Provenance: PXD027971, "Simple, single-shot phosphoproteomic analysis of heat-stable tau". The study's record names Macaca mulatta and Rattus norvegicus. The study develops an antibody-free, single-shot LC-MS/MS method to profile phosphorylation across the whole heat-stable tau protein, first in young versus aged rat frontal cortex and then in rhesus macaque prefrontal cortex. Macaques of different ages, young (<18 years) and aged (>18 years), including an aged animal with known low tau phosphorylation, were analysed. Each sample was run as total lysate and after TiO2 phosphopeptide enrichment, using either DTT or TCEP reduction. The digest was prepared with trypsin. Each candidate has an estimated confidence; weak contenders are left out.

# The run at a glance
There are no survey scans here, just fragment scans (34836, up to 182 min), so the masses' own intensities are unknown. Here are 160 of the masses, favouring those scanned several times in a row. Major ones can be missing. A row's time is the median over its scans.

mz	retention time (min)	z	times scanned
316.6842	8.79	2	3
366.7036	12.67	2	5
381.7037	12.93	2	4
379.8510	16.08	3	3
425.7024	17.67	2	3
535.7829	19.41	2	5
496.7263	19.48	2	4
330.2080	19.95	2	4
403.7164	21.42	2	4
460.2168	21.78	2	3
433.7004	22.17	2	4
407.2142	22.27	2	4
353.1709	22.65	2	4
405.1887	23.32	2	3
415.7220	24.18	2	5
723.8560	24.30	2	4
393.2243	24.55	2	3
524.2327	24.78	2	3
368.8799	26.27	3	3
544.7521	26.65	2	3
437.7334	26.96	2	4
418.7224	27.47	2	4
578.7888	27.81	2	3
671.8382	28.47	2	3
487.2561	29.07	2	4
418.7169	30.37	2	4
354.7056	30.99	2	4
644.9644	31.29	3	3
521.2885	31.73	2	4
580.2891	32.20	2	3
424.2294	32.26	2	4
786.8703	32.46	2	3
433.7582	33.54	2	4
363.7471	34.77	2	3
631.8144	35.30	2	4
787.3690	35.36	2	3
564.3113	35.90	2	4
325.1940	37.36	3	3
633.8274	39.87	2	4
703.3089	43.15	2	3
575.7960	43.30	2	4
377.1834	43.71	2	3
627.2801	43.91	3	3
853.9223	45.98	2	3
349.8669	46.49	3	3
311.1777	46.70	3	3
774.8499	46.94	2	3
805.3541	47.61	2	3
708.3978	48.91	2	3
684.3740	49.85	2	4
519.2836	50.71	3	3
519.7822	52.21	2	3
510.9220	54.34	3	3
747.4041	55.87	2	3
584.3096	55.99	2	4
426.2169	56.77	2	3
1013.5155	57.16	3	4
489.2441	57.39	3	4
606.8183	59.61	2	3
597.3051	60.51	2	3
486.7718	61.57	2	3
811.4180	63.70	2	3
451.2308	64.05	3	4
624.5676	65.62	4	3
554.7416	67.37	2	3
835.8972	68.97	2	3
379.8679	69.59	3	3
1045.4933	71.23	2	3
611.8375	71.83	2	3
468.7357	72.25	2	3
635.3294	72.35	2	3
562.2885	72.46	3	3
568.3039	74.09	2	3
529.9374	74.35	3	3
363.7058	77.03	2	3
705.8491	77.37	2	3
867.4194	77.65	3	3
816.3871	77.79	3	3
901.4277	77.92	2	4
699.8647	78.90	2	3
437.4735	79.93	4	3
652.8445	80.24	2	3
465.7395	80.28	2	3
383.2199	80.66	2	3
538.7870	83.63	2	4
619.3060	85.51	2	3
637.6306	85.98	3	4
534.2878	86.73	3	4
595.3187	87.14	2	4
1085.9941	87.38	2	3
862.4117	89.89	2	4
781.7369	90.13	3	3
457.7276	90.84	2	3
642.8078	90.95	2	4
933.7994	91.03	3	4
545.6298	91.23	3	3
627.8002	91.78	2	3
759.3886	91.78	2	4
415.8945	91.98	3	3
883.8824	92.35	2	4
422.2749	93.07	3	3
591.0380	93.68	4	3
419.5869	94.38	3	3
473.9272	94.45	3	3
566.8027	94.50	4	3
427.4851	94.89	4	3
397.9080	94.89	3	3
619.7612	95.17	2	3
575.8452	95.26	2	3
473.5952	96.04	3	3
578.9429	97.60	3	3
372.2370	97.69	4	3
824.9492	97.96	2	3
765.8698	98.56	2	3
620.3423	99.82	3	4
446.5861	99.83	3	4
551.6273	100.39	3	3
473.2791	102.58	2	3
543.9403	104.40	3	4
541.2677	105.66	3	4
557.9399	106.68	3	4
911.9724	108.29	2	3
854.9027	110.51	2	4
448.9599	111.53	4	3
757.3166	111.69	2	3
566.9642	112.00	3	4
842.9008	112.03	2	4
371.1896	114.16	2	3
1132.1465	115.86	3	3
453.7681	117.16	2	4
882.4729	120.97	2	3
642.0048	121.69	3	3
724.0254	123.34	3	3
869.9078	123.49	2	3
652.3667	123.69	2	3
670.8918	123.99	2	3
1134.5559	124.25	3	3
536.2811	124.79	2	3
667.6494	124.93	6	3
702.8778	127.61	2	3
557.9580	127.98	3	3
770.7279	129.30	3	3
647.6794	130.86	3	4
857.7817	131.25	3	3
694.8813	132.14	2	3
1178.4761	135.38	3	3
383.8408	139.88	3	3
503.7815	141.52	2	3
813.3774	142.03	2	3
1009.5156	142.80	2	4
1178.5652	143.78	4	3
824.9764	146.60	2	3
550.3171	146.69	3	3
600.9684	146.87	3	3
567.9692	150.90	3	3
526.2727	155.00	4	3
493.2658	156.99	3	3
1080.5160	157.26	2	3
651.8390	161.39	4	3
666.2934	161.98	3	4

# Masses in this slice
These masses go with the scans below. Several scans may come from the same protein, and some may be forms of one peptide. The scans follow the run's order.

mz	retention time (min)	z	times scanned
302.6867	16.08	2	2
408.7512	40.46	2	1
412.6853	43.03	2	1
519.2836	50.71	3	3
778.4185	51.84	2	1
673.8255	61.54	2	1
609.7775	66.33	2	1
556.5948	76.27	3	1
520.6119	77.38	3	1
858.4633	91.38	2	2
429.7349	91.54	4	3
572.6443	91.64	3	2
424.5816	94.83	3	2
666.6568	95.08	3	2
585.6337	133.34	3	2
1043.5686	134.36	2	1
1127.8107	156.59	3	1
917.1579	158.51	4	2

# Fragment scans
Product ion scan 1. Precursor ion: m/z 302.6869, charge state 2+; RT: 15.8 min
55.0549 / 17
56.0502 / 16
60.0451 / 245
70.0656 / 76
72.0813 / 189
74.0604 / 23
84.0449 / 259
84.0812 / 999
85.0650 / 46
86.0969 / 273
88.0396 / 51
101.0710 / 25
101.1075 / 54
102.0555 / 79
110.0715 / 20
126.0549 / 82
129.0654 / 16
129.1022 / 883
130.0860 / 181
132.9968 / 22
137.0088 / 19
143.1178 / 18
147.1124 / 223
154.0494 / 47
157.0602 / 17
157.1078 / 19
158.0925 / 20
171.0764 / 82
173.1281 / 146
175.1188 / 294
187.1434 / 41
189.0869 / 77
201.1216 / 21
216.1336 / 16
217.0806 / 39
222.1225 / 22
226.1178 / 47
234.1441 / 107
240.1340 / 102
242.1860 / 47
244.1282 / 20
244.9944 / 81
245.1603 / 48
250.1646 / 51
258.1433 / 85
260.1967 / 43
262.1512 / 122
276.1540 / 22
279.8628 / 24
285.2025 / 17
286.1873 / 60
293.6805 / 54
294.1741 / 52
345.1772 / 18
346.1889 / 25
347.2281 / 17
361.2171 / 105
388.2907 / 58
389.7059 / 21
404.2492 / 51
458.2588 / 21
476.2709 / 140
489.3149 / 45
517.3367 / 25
Potential peptides: no peptide assigned

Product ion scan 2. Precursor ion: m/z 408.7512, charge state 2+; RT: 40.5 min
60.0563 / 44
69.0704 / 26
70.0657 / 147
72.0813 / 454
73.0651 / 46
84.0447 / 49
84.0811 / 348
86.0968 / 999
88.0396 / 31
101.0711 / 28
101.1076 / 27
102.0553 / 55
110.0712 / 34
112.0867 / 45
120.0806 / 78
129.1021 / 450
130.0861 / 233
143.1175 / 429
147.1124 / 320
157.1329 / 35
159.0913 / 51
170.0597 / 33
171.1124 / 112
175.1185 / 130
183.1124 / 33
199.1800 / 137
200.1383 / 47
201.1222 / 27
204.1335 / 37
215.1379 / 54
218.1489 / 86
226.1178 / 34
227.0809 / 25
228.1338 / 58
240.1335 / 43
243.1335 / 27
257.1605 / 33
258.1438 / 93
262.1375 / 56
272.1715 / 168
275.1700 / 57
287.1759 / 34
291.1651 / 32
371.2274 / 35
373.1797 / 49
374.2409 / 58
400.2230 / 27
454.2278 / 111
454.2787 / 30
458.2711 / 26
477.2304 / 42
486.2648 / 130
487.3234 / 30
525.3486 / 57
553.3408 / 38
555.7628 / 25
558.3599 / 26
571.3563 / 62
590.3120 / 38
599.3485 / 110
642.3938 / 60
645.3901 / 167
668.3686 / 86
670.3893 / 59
Potential peptides:
1. KAKAAEAK 0.60
2. RSELIAK 0.10
3. none of these 0.30
Fragment assignments for the first candidate:
* 84.0447 = imm(E-H2O)
* 84.0811 = imm(K-NH3)
* 101.1076 = a1
* 102.0553 = imm(E)
* 129.1021 = y1-H2O
* 130.0861 = y1-NH3
* 147.1124 = y1
* 183.1124 = b2-NH3
* 200.1383 = b2
* 201.1222 = y2-NH3
* 218.1489 = y2
* 571.3563 = a6
* 599.3485 = b6
* 642.3938 = a7
* 670.3893 = b7

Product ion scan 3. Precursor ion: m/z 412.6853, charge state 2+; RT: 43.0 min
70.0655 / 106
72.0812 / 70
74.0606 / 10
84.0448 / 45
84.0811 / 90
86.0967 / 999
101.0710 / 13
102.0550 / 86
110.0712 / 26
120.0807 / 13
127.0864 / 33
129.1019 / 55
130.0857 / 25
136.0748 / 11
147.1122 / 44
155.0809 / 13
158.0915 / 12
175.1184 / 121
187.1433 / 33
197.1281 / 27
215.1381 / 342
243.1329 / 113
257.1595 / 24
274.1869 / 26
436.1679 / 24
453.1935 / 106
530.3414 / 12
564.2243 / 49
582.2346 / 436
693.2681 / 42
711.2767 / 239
Potential peptides:
1. LEC[Carbamidomethyl]SGMK 0.60
2. none of these 0.40
Fragment assignments:
* 84.0448 = imm(E-H2O)
* 84.0811 = imm(K-NH3)
* 86.0967 = imm(L/I)
* 102.0550 = imm(E)
* 129.1019 = y1-H2O
* 130.0857 = y1-NH3
* 147.1122 = y1
* 215.1381 = a2
* 243.1329 = b2
* 564.2243 = y5-H2O
* 582.2346 = y5
* 693.2681 = y6-H2O
* 711.2767 = y6

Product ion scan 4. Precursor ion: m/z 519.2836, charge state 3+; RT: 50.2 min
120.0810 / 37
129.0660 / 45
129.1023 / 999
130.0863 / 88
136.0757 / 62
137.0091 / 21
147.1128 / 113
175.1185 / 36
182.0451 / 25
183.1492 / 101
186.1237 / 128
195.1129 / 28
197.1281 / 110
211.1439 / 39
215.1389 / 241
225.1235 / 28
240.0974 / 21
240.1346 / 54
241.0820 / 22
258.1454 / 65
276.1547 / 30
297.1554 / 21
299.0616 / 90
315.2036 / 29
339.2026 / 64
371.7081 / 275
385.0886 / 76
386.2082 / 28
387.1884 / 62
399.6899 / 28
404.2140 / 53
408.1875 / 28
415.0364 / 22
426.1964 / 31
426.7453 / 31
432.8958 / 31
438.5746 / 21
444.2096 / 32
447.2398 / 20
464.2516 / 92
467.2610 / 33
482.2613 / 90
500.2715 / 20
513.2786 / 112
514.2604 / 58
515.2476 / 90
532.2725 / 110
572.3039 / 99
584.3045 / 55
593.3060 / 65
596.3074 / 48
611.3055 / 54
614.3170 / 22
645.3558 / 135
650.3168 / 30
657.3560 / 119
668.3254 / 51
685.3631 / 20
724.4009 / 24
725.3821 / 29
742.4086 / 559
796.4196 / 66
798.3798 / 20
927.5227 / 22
Potential peptides:
1. EIKEEGKPLQQEK 0.99
Fragment assignments:
* 129.1023 = y1-H2O
* 130.0863 = y1-NH3
* 147.1128 = y1
* 183.1492 = internal PL-CO
* 186.1237 = internal GK
* 211.1439 = internal PL
* 215.1389 = a2
* 225.1235 = b2-H2O
* 258.1454 = y2-H2O
* 276.1547 = y2
* 339.2026 = internal PLQ
* 371.7081 = y6(2+)
* 387.1884 = y3-NH3
* 404.2140 = y3
* 426.7453 = y7-H2O(2+)
* 438.5746 = y11(3+)
* 444.2096 = internal KEEG
* 447.2398 = b8-H2O(2+)
* 467.2610 = internal PLQQ
* 482.2613 = b4-H2O
* 500.2715 = b4
* 513.2786 = precursor-H2O(3+)
* 514.2604 = y4-H2O
* 515.2476 = y4-NH3
* 532.2725 = y4
* 584.3045 = y10-H2O(2+)
* 593.3060 = y10(2+)
* 596.3074 = internal PLQQE
* 611.3055 = b5-H2O
* 645.3558 = y5
* 657.3560 = y11(2+)
* 668.3254 = b6-H2O
* 724.4009 = y6-H2O
* 725.3821 = y6-NH3
* 742.4086 = y6
* 796.4196 = b7-H2O
* 927.5227 = y8

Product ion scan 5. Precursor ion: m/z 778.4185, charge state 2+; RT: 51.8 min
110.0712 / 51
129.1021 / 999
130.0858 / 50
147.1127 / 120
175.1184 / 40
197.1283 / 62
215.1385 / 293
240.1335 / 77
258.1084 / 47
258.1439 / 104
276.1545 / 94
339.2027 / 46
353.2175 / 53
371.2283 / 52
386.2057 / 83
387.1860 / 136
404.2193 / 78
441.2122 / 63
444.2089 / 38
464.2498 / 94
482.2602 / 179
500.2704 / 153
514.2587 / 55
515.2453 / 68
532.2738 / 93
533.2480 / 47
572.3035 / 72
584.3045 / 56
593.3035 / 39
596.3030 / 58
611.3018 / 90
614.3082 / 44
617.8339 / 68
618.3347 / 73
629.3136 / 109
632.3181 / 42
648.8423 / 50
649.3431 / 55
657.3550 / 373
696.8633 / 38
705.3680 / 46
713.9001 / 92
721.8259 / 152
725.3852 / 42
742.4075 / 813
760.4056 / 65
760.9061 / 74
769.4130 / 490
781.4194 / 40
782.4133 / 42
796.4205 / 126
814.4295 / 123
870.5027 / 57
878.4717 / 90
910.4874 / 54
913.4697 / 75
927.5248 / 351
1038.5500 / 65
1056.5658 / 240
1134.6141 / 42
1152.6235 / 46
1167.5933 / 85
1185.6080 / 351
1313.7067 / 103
Same neutral mass as scan 4, at another charge, but 2 min later. Shared peaks include scan 4's b4, y1, y2, y4, y6, y8, y10(2+) and y11(2+).
Potential peptides:
1. EIKEEGKPLQQEK 0.99
Fragment assignments:
* 129.1021 = y1-H2O
* 130.0858 = y1-NH3
* 147.1127 = y1
* 215.1385 = a2
* 258.1084 = internal QE
* 258.1439 = y2-H2O
* 276.1545 = y2
* 339.2027 = internal PLQ
* 353.2175 = b3-H2O
* 371.2283 = b3
* 386.2057 = y3-H2O
* 387.1860 = y3-NH3
* 444.2089 = internal KEEG
* 482.2602 = b4-H2O
* 500.2704 = b4
* 514.2587 = y4-H2O
* 515.2453 = y4-NH3
* 532.2738 = y4
* 584.3045 = y10-H2O(2+)
* 593.3035 = y10(2+)
* 596.3030 = internal PLQQE
* 611.3018 = b5-H2O
* 629.3136 = b5
* 648.8423 = y11-NH3(2+)
* 649.3431 = y11-NH3(2+) iso1
* 657.3550 = y11(2+)
* 705.3680 = b12(2+)
* 713.9001 = y12(2+)
* 725.3852 = y6-NH3
* 742.4075 = y6
* 769.4130 = precursor-H2O(2+)
* 796.4205 = b7-H2O
* 814.4295 = b7
* 870.5027 = y7
* 927.5248 = y8
* 1038.5500 = y9-H2O
* 1056.5658 = y9
* 1134.6141 = b10-H2O
* 1152.6235 = b10
* 1167.5933 = y10-H2O
* 1185.6080 = y10
* 1313.7067 = y11

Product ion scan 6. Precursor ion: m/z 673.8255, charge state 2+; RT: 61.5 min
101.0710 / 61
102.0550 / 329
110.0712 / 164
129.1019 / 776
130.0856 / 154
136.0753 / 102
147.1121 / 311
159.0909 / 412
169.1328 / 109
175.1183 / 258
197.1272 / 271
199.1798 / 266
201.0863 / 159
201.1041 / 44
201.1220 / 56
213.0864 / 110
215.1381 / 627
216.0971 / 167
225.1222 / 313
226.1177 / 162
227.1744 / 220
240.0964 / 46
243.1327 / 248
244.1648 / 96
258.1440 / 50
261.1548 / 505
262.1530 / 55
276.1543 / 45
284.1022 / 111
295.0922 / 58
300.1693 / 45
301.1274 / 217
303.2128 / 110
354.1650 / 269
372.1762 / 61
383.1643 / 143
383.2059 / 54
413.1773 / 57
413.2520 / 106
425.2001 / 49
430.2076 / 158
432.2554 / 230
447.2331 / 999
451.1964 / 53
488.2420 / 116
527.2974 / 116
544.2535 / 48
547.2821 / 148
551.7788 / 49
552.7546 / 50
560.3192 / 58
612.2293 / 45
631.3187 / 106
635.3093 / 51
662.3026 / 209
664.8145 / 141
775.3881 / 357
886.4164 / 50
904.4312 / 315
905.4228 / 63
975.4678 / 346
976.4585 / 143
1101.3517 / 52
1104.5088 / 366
Potential peptides:
1. ELEAELDDERK 0.99
Fragment assignments:
* 102.0550 = a1
* 129.1019 = y1-H2O
* 130.0856 = y1-NH3
* 147.1121 = y1
* 201.0863 = internal EA
* 215.1381 = a2
* 225.1222 = b2-H2O
* 243.1327 = b2
* 303.2128 = y2
* 354.1650 = b3-H2O
* 372.1762 = b3
* 425.2001 = b4-H2O
* 432.2554 = y3
* 488.2420 = y8(2+)
* 544.2535 = y9-NH3(2+)
* 547.2821 = y4
* 552.7546 = y9(2+)
* 662.3026 = y5
* 664.8145 = precursor-H2O(2+)
* 775.3881 = y6
* 886.4164 = y7-H2O
* 904.4312 = y7
* 975.4678 = y8
* 1104.5088 = y9

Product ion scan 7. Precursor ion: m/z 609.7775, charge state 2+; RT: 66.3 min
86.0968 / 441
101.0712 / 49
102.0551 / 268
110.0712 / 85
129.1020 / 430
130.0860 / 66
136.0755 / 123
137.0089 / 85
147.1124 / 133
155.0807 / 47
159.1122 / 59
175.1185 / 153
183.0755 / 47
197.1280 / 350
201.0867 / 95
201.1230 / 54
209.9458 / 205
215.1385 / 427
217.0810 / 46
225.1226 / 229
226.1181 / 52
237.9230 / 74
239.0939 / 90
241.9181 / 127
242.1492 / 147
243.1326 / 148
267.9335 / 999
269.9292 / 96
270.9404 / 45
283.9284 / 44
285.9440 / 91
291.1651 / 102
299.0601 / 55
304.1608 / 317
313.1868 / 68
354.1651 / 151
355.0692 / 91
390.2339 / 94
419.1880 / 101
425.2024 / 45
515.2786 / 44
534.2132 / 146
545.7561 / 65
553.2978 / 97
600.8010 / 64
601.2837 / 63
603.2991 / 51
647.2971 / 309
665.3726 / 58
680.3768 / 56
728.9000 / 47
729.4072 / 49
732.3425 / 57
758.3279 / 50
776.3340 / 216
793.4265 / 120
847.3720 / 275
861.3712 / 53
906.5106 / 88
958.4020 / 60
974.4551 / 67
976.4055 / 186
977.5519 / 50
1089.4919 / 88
Relative to scan 6, this peptide measures about 128.10 Da lighter. Recurring here: that scan's b2. Moved by the same mass: that scan's y2 to 175.1185 (y1 here), y3 to 304.1608 (y2 here), y4 to 419.1880 (y3 here), y5 to 534.2132 (y4 here), y6 to 647.2971 (y5 here).
Potential peptides:
1. ELEAELDDER 0.99
Fragment assignments:
* 86.0968 = imm(L/I)
* 102.0551 = a1
* 175.1185 = y1
* 183.0755 = internal EA-H2O
* 201.0867 = internal EA
* 215.1385 = a2
* 225.1226 = b2-H2O
* 243.1326 = b2
* 304.1608 = y2
* 354.1651 = b3-H2O
* 419.1880 = y3
* 425.2024 = b4-H2O
* 534.2132 = y4
* 647.2971 = y5
* 758.3279 = y6-H2O
* 776.3340 = y6
* 847.3720 = y7
* 958.4020 = y8-H2O
* 976.4055 = y8
* 1089.4919 = y9

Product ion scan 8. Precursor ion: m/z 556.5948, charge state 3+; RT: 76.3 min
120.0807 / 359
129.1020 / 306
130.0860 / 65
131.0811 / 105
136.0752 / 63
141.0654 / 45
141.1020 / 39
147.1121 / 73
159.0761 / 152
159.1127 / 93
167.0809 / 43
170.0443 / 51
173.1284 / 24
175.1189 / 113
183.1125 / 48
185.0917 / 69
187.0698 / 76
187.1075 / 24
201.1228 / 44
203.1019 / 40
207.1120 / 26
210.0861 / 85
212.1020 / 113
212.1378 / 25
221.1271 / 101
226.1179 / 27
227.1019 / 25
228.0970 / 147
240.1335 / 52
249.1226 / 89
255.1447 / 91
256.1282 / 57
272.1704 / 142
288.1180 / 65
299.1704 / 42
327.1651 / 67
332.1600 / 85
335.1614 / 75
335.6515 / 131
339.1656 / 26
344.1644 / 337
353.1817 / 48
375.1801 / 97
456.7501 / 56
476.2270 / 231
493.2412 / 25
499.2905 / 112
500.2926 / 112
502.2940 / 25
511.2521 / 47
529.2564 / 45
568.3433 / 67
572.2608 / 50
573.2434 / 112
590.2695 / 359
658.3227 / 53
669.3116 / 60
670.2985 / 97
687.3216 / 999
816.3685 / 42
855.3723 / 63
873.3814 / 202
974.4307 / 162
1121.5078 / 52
Potential peptides:
1. ASSVTTFTGEPNTCPR 0.99
Fragment assignments:
* 120.0807 = imm(F)
* 131.0811 = a2
* 141.0654 = b2-H2O
* 159.0761 = b2
* 159.1127 = internal SV-CO
* 173.1284 = internal VT-CO
* 175.1189 = y1
* 183.1125 = internal VT-H2O
* 185.0917 = internal TT-H2O
* 187.0698 = internal GE
* 187.1075 = internal SV
* 201.1228 = internal VT
* 203.1019 = internal TT
* 212.1020 = internal PN
* 221.1271 = internal TF-CO
* 227.1019 = internal EP
* 228.0970 = b3-H2O
* 249.1226 = internal TF
* 255.1447 = y2-NH3
* 272.1704 = y2
* 288.1180 = internal TGE
* 327.1651 = b4-H2O
* 335.1614 = y6-H2O(2+)
* 335.6515 = y6-NH3(2+)
* 344.1644 = y6(2+)
* 375.1801 = y3
* 476.2270 = y4
* 529.2564 = b6-H2O
* 572.2608 = y5-H2O
* 573.2434 = y5-NH3
* 590.2695 = y5
* 669.3116 = y6-H2O
* 670.2985 = y6-NH3
* 687.3216 = y6
* 816.3685 = y7
* 855.3723 = y8-H2O
* 873.3814 = y8
* 974.4307 = y9
* 1121.5078 = y10

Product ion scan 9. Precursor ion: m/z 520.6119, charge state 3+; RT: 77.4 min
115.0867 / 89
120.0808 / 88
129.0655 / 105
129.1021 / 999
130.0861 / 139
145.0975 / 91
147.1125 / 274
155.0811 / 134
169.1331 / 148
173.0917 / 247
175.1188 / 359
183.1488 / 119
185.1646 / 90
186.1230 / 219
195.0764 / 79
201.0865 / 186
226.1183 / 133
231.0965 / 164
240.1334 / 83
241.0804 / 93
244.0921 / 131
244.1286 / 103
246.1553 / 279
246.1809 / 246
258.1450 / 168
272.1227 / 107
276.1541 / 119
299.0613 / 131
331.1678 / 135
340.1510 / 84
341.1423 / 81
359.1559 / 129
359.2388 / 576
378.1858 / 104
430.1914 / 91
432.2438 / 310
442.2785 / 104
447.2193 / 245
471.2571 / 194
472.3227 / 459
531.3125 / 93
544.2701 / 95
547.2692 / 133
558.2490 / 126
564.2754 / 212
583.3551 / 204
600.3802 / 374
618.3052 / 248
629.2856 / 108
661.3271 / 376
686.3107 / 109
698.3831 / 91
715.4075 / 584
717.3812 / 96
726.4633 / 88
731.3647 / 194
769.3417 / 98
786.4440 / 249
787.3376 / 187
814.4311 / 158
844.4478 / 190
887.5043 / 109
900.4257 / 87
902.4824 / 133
Potential peptides:
1. EEVATKEELVADVK 0.90
Fragment assignments:
* 129.1021 = y1-H2O
* 130.0861 = y1-NH3
* 147.1125 = y1
* 231.0965 = a2
* 241.0804 = b2-H2O
* 246.1809 = y2
* 340.1510 = b3-H2O
* 432.2438 = y4
* 531.3125 = y5
* 902.4824 = y8
Likely also present: GKTEQQTADQLLAR/3 at m/z 520.28, with y1 175.1188, b2 186.1230, y2 246.1553, y3 359.2388, y4 472.3227, b5 544.2701, y5 600.3802, y6 715.4075, y7 786.4440

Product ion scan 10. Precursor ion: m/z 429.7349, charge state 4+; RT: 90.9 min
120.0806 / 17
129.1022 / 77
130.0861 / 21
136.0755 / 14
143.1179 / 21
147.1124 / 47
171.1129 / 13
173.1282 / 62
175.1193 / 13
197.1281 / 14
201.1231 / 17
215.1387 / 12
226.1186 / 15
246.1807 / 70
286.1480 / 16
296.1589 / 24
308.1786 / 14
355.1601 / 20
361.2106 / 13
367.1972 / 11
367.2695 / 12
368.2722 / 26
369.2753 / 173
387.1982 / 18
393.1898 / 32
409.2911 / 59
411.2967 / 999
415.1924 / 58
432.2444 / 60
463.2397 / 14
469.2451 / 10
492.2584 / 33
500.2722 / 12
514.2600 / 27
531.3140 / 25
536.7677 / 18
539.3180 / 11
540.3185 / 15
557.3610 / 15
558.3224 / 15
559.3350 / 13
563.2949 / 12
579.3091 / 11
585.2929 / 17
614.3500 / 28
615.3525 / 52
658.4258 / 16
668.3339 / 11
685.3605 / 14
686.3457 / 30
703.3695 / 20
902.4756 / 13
Relative to scan 9, the neutral mass is about 156.10 Da heavier. The peaks in common include scan 9's y1, y2, y4, y5 and y8.
Potential peptides:
1. REEVATKEELVADVK 0.99
Fragment assignments:
* 129.1022 = y1-H2O
* 130.0861 = y1-NH3
* 147.1124 = y1
* 246.1807 = y2
* 286.1480 = b2
* 361.2106 = y3
* 387.1982 = a3
* 415.1924 = b3
* 432.2444 = y4
* 463.2397 = b8-H2O(2+)
* 514.2600 = b4
* 531.3140 = y5
* 536.7677 = b9(2+)
* 585.2929 = b5
* 668.3339 = b6-H2O
* 686.3457 = b6
* 902.4756 = y8

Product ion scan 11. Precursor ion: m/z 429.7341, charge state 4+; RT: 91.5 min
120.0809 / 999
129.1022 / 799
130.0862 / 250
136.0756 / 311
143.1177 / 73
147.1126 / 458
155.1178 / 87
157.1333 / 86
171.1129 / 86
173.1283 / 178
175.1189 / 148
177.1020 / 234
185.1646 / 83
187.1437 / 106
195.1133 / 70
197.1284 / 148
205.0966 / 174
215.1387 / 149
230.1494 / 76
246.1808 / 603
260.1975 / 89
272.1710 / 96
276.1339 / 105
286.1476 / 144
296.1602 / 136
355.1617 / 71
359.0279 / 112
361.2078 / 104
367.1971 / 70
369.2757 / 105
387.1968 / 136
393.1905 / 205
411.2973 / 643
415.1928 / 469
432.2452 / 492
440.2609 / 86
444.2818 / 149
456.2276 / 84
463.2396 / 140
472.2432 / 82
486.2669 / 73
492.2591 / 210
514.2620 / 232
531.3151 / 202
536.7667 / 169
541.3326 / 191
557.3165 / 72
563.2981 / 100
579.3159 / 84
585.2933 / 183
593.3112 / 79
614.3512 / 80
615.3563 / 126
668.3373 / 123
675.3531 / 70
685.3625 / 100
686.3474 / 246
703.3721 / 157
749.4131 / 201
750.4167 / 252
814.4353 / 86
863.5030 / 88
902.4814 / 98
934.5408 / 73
The same precursor as scan 10. Shared peaks include scan 10's b6, b9(2+), y1, y2, y3, y4, y5 and y8.
Potential peptides:
1. REEVATKEELVADVK 0.99
Fragment assignments:
* 129.1022 = y1-H2O
* 130.0862 = y1-NH3
* 147.1126 = y1
* 246.1808 = y2
* 286.1476 = b2
* 361.2078 = y3
* 387.1968 = a3
* 415.1928 = b3
* 432.2452 = y4
* 463.2396 = b8-H2O(2+)
* 472.2432 = b8(2+)
* 486.2669 = a4
* 514.2620 = b4
* 531.3151 = y5
* 536.7667 = b9(2+)
* 585.2933 = b5
* 593.3112 = b10(2+)
* 668.3373 = b6-H2O
* 686.3474 = b6
* 814.4353 = b7
* 902.4814 = y8

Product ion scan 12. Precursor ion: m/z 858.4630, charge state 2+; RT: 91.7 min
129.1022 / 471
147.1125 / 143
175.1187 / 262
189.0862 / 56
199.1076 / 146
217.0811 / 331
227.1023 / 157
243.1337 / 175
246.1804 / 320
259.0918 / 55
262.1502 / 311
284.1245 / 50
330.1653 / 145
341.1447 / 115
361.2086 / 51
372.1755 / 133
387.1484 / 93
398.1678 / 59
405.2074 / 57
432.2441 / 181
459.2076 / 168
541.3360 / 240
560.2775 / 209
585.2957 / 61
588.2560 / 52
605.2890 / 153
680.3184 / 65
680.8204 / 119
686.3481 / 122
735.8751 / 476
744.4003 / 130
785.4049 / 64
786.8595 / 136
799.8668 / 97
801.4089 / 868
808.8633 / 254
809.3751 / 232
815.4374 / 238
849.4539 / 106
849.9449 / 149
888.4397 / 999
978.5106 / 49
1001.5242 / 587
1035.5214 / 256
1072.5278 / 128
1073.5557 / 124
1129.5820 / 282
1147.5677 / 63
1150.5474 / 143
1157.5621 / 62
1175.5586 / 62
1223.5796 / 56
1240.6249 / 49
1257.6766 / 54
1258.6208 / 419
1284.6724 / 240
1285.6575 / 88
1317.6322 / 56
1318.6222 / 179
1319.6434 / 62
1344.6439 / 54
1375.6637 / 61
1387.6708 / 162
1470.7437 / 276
The same neutral mass as scan 10, in a different charge state. Shared peaks include that scan's b5, b6, y1, y2, y3 and y4.
Potential peptides:
1. REEVATKEELVADVK 0.99
Fragment assignments:
* 129.1022 = y1-H2O
* 147.1125 = y1
* 246.1804 = y2
* 361.2086 = y3
* 372.1755 = internal EEL
* 398.1678 = b3-NH3
* 432.2441 = y4
* 585.2957 = b5
* 686.3481 = b6
* 735.8751 = b13(2+)
* 785.4049 = b14(2+)
* 849.4539 = precursor-H2O(2+)
* 849.9449 = precursor-NH3(2+)
* 1072.5278 = b9
* 1284.6724 = b11
* 1470.7437 = b13
Likely also present: SELEEQLSPVAEETR/2 at m/z 858.92, with y1 175.1187, b2 217.0811, b3 330.1653, y3 405.2074, b4 459.2076, y5 605.2890, y7 801.4089, y8 888.4397, y9 1001.5242, y10 1129.5820, y11 1258.6208, y12 1387.6708

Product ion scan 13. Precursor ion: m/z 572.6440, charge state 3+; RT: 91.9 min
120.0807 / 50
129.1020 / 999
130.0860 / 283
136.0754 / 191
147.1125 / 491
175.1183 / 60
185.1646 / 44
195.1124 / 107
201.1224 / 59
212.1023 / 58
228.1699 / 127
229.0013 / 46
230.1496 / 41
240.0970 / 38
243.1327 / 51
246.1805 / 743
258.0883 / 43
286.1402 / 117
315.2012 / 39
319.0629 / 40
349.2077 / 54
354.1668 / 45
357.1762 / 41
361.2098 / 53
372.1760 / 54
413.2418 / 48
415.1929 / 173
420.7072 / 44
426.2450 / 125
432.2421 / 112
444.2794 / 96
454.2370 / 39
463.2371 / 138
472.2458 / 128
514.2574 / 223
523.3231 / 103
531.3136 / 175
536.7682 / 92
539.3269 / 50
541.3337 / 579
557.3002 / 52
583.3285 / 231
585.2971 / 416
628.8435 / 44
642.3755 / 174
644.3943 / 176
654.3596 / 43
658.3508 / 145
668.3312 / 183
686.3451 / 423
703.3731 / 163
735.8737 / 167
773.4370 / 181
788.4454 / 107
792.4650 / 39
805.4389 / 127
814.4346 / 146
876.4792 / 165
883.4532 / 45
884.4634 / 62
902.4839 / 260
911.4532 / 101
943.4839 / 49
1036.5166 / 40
The same neutral mass as scan 10, in a different charge state. The peaks in common include scan 10's b6, b9(2+), y1, y2, y3, y4, y5 and y8.
Potential peptides:
1. REEVATKEELVADVK 0.99
Fragment assignments:
* 129.1020 = y1-H2O
* 130.0860 = y1-NH3
* 147.1125 = y1
* 228.1699 = y2-H2O
* 230.1496 = internal TK
* 243.1327 = internal EL
* 246.1805 = y2
* 286.1402 = internal VAD
* 354.1668 = internal EEL-H2O
* 361.2098 = y3
* 372.1760 = internal EEL
* 413.2418 = internal ELVA
* 415.1929 = b3
* 432.2421 = y4
* 463.2371 = b8-H2O(2+)
* 472.2458 = b8(2+)
* 514.2574 = b4
* 531.3136 = y5
* 536.7682 = b9(2+)
* 557.3002 = a5
* 585.2971 = b5
* 644.3943 = y6
* 658.3508 = a6
* 668.3312 = b6-H2O
* 686.3451 = b6
* 735.8737 = b13(2+)
* 773.4370 = y7
* 814.4346 = b7
* 884.4634 = y8-H2O
* 902.4839 = y8
* 943.4839 = b8
Likely also present: SKRPNPC[Carbamidomethyl]AYTPPSLK/3 at m/z 572.63, with y4 444.2794, y5 541.3337, b5 583.3285, y7 805.4389, y8 876.4792, b8 911.4532, y9 1036.5166

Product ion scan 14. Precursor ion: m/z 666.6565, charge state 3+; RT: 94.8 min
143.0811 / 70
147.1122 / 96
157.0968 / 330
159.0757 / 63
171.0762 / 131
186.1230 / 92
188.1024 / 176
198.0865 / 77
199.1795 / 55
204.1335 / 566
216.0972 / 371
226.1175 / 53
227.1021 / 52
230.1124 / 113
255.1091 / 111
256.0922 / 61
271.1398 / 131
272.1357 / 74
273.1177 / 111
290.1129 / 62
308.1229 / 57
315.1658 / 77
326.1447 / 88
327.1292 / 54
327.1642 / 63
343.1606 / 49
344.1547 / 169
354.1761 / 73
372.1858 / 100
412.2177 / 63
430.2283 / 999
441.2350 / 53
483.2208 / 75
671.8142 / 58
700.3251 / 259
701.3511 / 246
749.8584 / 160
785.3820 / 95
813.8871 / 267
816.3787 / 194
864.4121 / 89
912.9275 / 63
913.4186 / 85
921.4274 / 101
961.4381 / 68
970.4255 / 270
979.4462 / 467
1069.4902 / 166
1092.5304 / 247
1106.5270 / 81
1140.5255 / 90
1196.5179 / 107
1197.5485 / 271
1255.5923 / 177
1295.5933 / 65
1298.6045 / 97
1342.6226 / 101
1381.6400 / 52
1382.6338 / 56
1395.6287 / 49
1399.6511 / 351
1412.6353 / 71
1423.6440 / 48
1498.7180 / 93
Potential peptides:
1. GVNTGAVGSYIYDRDPEGK 0.99
Fragment assignments:
* 147.1122 = y1
* 157.0968 = b2
* 159.0757 = internal TG
* 186.1230 = y2-H2O
* 188.1024 = internal NT-CO
* 198.0865 = internal NT-H2O
* 204.1335 = y2
* 216.0972 = internal NT
* 227.1021 = internal PE
* 230.1124 = internal TGA
* 255.1091 = internal NTG-H2O
* 271.1398 = b3
* 272.1357 = internal DR
* 273.1177 = internal NTG
* 290.1129 = internal GSY-H2O
* 308.1229 = internal GSY
* 315.1658 = y3-H2O
* 344.1547 = internal NTGA
* 354.1761 = b4-H2O
* 372.1858 = b4
* 412.2177 = y4-H2O
* 430.2283 = y4
* 483.2208 = b6-NH3
* 671.8142 = y11(2+)
* 700.3251 = y12(2+)
* 701.3511 = y6
* 749.8584 = y13(2+)
* 785.3820 = y14(2+)
* 813.8871 = y15(2+)
* 816.3787 = y7
* 864.4121 = y16(2+)
* 912.9275 = y17-NH3(2+)
* 921.4274 = y17(2+)
* 961.4381 = y8-H2O
* 979.4462 = y8
* 1092.5304 = y9
* 1255.5923 = y10
* 1342.6226 = y11
* 1381.6400 = y12-H2O
* 1382.6338 = y12-H2O iso1
* 1399.6511 = y12
* 1498.7180 = y13

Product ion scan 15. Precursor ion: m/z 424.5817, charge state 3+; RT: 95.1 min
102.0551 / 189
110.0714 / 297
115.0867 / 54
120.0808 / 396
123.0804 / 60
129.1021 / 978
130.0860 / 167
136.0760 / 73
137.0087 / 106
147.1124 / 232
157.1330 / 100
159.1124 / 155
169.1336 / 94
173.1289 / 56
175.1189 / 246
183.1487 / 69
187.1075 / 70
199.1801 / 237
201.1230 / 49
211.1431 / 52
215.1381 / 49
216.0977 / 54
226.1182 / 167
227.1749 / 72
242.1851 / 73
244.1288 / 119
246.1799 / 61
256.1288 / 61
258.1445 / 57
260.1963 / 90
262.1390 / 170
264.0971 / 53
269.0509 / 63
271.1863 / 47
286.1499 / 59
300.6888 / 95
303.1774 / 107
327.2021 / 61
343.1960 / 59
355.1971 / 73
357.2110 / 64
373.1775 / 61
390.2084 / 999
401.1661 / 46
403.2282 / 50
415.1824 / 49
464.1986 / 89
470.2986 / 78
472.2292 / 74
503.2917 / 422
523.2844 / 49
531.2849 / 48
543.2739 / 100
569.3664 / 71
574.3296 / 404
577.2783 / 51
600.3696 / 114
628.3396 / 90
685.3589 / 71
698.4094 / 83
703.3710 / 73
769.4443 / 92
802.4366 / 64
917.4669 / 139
Potential peptides:
1. LLKDVEALSQR 0.99
Fragment assignments:
* 102.0551 = imm(E)
* 169.1336 = b3-H2O(2+)
* 175.1189 = y1
* 199.1801 = a2
* 227.1749 = b2
* 286.1499 = y2-NH3
* 303.1774 = y2
* 343.1960 = internal KDV
* 357.2110 = internal LKD
* 390.2084 = y3
* 415.1824 = internal DVEA
* 470.2986 = b4
* 503.2917 = y4
* 523.2844 = y9(2+)
* 569.3664 = b5
* 574.3296 = y5
* 685.3589 = y6-H2O
* 698.4094 = b6
* 703.3710 = y6
* 769.4443 = b7
* 802.4366 = y7
* 917.4669 = y8

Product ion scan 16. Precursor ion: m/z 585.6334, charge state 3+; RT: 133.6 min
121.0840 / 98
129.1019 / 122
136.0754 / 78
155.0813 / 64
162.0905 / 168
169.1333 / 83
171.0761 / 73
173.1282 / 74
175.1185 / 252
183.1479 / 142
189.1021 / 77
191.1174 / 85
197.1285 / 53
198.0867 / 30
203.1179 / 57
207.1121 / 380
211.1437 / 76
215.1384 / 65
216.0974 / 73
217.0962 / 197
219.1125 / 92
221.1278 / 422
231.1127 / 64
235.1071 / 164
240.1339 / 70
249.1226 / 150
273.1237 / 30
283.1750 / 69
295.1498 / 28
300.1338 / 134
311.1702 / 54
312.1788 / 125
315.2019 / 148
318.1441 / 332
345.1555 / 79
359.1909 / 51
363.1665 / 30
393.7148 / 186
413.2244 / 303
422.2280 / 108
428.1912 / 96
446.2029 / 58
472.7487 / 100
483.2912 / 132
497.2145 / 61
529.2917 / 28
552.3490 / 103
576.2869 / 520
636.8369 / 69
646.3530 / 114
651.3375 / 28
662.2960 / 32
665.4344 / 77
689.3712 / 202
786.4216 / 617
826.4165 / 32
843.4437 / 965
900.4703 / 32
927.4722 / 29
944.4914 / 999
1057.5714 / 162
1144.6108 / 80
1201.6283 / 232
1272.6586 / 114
Potential peptides:
1. FSTFAGSITGPLYTHR 0.99
Fragment assignments:
* 136.0754 = imm(Y)
* 155.0813 = internal GP
* 175.1185 = y1
* 183.1479 = internal PL-CO
* 191.1174 = internal FA-CO
* 197.1285 = internal IT-H2O
* 198.0867 = internal AGS-H2O
* 207.1121 = a2
* 211.1437 = internal PL
* 215.1384 = internal IT
* 216.0974 = internal AGS
* 217.0962 = b2-H2O
* 219.1125 = internal FA
* 221.1278 = internal TF-CO
* 231.1127 = internal TF-H2O
* 235.1071 = b2
* 249.1226 = internal TF
* 295.1498 = y2-NH3
* 312.1788 = y2
* 318.1441 = b3-H2O
* 359.1909 = internal GSIT
* 363.1665 = internal FAGS
* 393.7148 = y6(2+)
* 413.2244 = y3
* 422.2280 = y7(2+)
* 472.7487 = y8(2+)
* 529.2917 = y9(2+)
* 576.2869 = y4
* 636.8369 = y12(2+)
* 689.3712 = y5
* 786.4216 = y6
* 826.4165 = y7-NH3
* 843.4437 = y7
* 927.4722 = y8-NH3
* 944.4914 = y8
* 1057.5714 = y9
* 1144.6108 = y10
* 1201.6283 = y11
* 1272.6586 = y12

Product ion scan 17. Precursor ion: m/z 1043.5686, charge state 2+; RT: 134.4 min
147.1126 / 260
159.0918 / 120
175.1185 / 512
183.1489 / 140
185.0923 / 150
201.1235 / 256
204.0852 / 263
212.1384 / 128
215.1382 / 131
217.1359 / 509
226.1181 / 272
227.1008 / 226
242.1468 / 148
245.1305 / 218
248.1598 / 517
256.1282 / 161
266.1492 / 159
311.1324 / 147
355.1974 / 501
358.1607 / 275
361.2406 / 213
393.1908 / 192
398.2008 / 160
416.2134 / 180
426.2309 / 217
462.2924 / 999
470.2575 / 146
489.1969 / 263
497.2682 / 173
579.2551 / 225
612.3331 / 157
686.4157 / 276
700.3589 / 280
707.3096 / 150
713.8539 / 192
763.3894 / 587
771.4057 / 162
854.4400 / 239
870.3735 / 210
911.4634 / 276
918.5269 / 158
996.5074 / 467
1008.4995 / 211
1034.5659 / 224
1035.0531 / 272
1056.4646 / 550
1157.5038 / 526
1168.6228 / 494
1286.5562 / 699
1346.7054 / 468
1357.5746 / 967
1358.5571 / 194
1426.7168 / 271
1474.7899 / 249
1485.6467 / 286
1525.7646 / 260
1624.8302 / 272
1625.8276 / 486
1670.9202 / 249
Potential peptides:
1. KAESPVKEEAVEEVVTITK 0.99
Fragment assignments:
* 147.1126 = y1
* 248.1598 = y2
* 358.1607 = internal VEE
* 361.2406 = y3
* 398.2008 = b4-H2O
* 416.2134 = b4
* 462.2924 = y4
* 612.3331 = b6
* 713.8539 = b13(2+)
* 763.3894 = b14(2+)
* 854.4400 = b16-H2O(2+)
* 911.4634 = b17-NH3(2+)
* 1034.5659 = precursor-H2O(2+)
* 1035.0531 = precursor-NH3(2+)
* 1168.6228 = b11
* 1346.7054 = y12
* 1426.7168 = b13
* 1474.7899 = y13
* 1525.7646 = b14
* 1624.8302 = b15
* 1625.8276 = b15 iso1
* 1670.9202 = y15

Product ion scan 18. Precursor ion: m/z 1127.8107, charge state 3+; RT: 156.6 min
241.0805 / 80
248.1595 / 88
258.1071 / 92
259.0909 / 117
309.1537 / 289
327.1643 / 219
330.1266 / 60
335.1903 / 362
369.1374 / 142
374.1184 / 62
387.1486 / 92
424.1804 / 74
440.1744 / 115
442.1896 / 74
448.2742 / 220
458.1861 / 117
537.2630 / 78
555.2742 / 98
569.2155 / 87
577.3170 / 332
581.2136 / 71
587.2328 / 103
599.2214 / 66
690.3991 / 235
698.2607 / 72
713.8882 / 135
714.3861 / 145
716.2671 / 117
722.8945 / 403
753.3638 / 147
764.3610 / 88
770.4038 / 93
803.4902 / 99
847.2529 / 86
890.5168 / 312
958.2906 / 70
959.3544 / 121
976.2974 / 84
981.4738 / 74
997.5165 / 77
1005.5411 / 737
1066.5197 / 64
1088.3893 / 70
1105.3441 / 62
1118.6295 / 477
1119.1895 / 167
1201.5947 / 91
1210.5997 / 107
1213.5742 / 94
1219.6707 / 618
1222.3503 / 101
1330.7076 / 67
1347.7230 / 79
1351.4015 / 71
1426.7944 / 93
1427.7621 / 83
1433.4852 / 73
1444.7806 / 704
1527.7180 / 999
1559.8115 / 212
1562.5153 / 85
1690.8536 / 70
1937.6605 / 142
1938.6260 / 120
Potential peptides:
1. EAEGAEEGGEEDDDEEMDPQTIDSLIELSTK 0.98
Fragment assignments:
* 241.0805 = internal EE-H2O
* 248.1595 = y2
* 258.1071 = internal AEG
* 259.0909 = internal EE
* 309.1537 = internal PQT-H2O
* 327.1643 = internal PQT
* 330.1266 = b3
* 335.1903 = y3
* 369.1374 = b4-H2O
* 374.1184 = internal EED
* 387.1486 = b4
* 440.1744 = b5-H2O
* 442.1896 = internal DPQT
* 448.2742 = y4
* 458.1861 = b5
* 555.2742 = internal PQTID
* 569.2155 = b6-H2O
* 577.3170 = y5
* 587.2328 = b6
* 690.3991 = y6
* 698.2607 = b7-H2O
* 713.8882 = y13-H2O(2+)
* 714.3861 = y13-NH3(2+)
* 716.2671 = b7
* 722.8945 = y13(2+)
* 803.4902 = y7
* 890.5168 = y8
* 959.3544 = b10
* 1005.5411 = y9
* 1088.3893 = b11
* 1118.6295 = y10
* 1219.6707 = y11
* 1330.7076 = y12-NH3
* 1347.7230 = y12
* 1427.7621 = y13-NH3
* 1433.4852 = b14
* 1444.7806 = y13
* 1559.8115 = y14
* 1562.5153 = b15
* 1690.8536 = y15

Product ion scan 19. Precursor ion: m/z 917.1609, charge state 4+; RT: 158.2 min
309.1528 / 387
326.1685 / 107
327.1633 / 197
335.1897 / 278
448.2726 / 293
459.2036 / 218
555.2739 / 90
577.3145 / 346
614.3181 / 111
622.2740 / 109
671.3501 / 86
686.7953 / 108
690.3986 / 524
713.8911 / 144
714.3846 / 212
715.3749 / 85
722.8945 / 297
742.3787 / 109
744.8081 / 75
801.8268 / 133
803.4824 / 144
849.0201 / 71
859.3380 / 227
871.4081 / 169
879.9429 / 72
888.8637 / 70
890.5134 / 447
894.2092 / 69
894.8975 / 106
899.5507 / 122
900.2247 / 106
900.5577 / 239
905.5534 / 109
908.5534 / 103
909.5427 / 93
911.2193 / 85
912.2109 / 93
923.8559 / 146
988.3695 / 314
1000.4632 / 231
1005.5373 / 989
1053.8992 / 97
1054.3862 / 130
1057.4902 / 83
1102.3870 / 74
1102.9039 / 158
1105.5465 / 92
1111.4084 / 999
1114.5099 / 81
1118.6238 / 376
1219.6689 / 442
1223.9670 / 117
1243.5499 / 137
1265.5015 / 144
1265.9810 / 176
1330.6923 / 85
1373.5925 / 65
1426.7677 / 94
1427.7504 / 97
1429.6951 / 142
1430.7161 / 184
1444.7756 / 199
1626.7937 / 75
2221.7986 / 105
Compared with scan 18, the neutral mass is about 284.20 Da heavier. The peaks in common include scan 18's y6, y7, y8, y9, y10, y11, y13 and y13(2+). Moved by the same mass: scan 18's b3 to 614.3181 (b5 here), b4 to 671.3501 (b6 here), b5 to 742.3787 (b7 here), b7 to 1000.4632 (b9 here), b10 to 1243.5499 (b12 here).
Potential peptides:
1. RKEAEGAEEGGEEDDDEEMDPQTIDSLIELSTK 0.99
Fragment assignments:
* 309.1528 = internal PQT-H2O
* 327.1633 = internal PQT
* 335.1897 = y3
* 448.2726 = y4
* 555.2739 = internal PQTID
* 577.3145 = y5
* 614.3181 = b5
* 622.2740 = b12(2+)
* 671.3501 = b6
* 686.7953 = b13(2+)
* 690.3986 = y6
* 713.8911 = y13-H2O(2+)
* 714.3846 = y13-NH3(2+)
* 722.8945 = y13(2+)
* 742.3787 = b7
* 801.8268 = b15(2+)
* 803.4824 = y7
* 859.3380 = b16(2+)
* 890.5134 = y8
* 923.8559 = b17(2+)
* 988.3695 = b18(2+)
* 1000.4632 = b9
* 1005.5373 = y9
* 1053.8992 = b19(2+)
* 1057.4902 = b10
* 1102.9039 = b20-NH3(2+)
* 1111.4084 = b20(2+)
* 1114.5099 = b11
* 1118.6238 = y10
* 1219.6689 = y11
* 1223.9670 = b22(2+)
* 1243.5499 = b12
* 1265.9810 = b23-NH3(2+)
* 1330.6923 = y12-NH3
* 1426.7677 = y13-H2O
* 1427.7504 = y13-NH3
* 1444.7756 = y13
* 2221.7986 = b20

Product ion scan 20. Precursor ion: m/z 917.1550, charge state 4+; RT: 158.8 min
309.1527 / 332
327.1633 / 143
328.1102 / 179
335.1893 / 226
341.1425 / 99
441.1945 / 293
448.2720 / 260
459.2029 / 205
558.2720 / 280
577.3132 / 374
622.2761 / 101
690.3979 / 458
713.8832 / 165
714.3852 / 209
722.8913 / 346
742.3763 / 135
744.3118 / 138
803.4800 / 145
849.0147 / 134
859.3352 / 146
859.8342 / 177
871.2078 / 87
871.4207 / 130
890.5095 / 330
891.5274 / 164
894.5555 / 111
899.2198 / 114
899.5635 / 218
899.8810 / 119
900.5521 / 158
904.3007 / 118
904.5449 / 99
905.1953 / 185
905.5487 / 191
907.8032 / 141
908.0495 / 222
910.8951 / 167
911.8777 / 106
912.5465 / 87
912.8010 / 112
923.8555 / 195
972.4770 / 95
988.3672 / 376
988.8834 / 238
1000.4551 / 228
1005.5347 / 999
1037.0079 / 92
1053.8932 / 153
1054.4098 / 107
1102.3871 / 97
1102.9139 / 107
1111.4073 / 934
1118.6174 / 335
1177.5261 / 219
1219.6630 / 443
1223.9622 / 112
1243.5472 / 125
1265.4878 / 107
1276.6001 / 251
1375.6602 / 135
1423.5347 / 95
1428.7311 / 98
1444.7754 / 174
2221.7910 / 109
The same precursor as scan 19. Recurring here: scan 19's y6, y7, y8, y9, y10, y11, y13 and y13(2+).
Potential peptides:
1. RKEAEGAEEGGEEDDDEEMDPQTIDSLIELSTK 0.99
Fragment assignments:
* 309.1527 = internal PQT-H2O
* 327.1633 = internal PQT
* 335.1893 = y3
* 341.1425 = internal DPQ
* 448.2720 = y4
* 577.3132 = y5
* 622.2761 = b12(2+)
* 690.3979 = y6
* 713.8832 = y13-H2O(2+)
* 714.3852 = a7
* 722.8913 = y13(2+)
* 742.3763 = b7
* 744.3118 = b14(2+)
* 803.4800 = y7
* 859.3352 = b16(2+)
* 859.8342 = b16(2+) iso1
* 871.4207 = b8
* 890.5095 = y8
* 923.8555 = b17(2+)
* 988.3672 = b18(2+)
* 1000.4551 = b9
* 1005.5347 = y9
* 1053.8932 = b19(2+)
* 1111.4073 = b20(2+)
* 1118.6174 = y10
* 1219.6630 = y11
* 1223.9622 = b22(2+)
* 1243.5472 = b12
* 1265.4878 = b23-H2O(2+)
* 1423.5347 = b26-NH3(2+)
* 1444.7754 = y13
* 2221.7910 = b20

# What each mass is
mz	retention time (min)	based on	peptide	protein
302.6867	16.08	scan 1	no label	-
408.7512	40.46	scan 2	KAKAAEAK (uncertain)	Sh3glb2, if the peptide is right
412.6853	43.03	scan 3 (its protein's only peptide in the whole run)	LEC[Carbamidomethyl]SGMK (uncertain)	Uncharacterized protein (A0A5F8AQ10), if the peptide is right (rests on one peptide)
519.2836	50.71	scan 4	EIKEEGKPLQQEK	NEFM
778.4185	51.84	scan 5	EIKEEGKPLQQEK	NEFM
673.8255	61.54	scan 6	ELEAELDDERK	MYH10
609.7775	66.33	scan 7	ELEAELDDER	MYH10
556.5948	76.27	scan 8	ASSVTTFTGEPNTCPR	CRIP2
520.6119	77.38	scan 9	EEVATKEELVADVK	NEFM
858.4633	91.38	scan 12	REEVATKEELVADVK	NEFM
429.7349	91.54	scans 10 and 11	REEVATKEELVADVK	NEFM
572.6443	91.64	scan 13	REEVATKEELVADVK	NEFM
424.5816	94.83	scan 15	LLKDVEALSQR	MYH10
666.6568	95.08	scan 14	GVNTGAVGSYIYDRDPEGK	CRIP2
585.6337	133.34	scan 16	FSTFAGSITGPLYTHR	NEFM
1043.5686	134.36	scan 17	KAESPVKEEAVEEVVTITK	NEFM
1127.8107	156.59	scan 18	EAEGAEEGGEEDDDEEMDPQTIDSLIELSTK	VGF
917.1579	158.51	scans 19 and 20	RKEAEGAEEGGEEDDDEEMDPQTIDSLIELSTK	VGF

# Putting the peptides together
- Scans 4, 5, 9, 10, 11, 12, 13, 16 and 17: 5 peptides of Neurofilament medium polypeptide (NEFM, F6XT64). These scans cover residues 412-427, 595-609, 736-754 and 763-775 of its 919 residues.
- Scans 6, 7 and 15: 3 peptides of Myosin-10 (MYH10, A0A5F7ZJP4). These scans cover residues 1428-1438 and 1631-1641 of its 2007 residues.
- Scans 8 and 14: 2 peptides of Cysteine-rich protein 2 (CRIP2, H9FQ52). These scans cover residues 113-128 and 187-205 of its 208 residues.
- Scans 18, 19 and 20: 2 peptides of VGF nerve growth factor inducible (VGF, F6QHR1). These scans cover residues 429-461 of its 615 residues.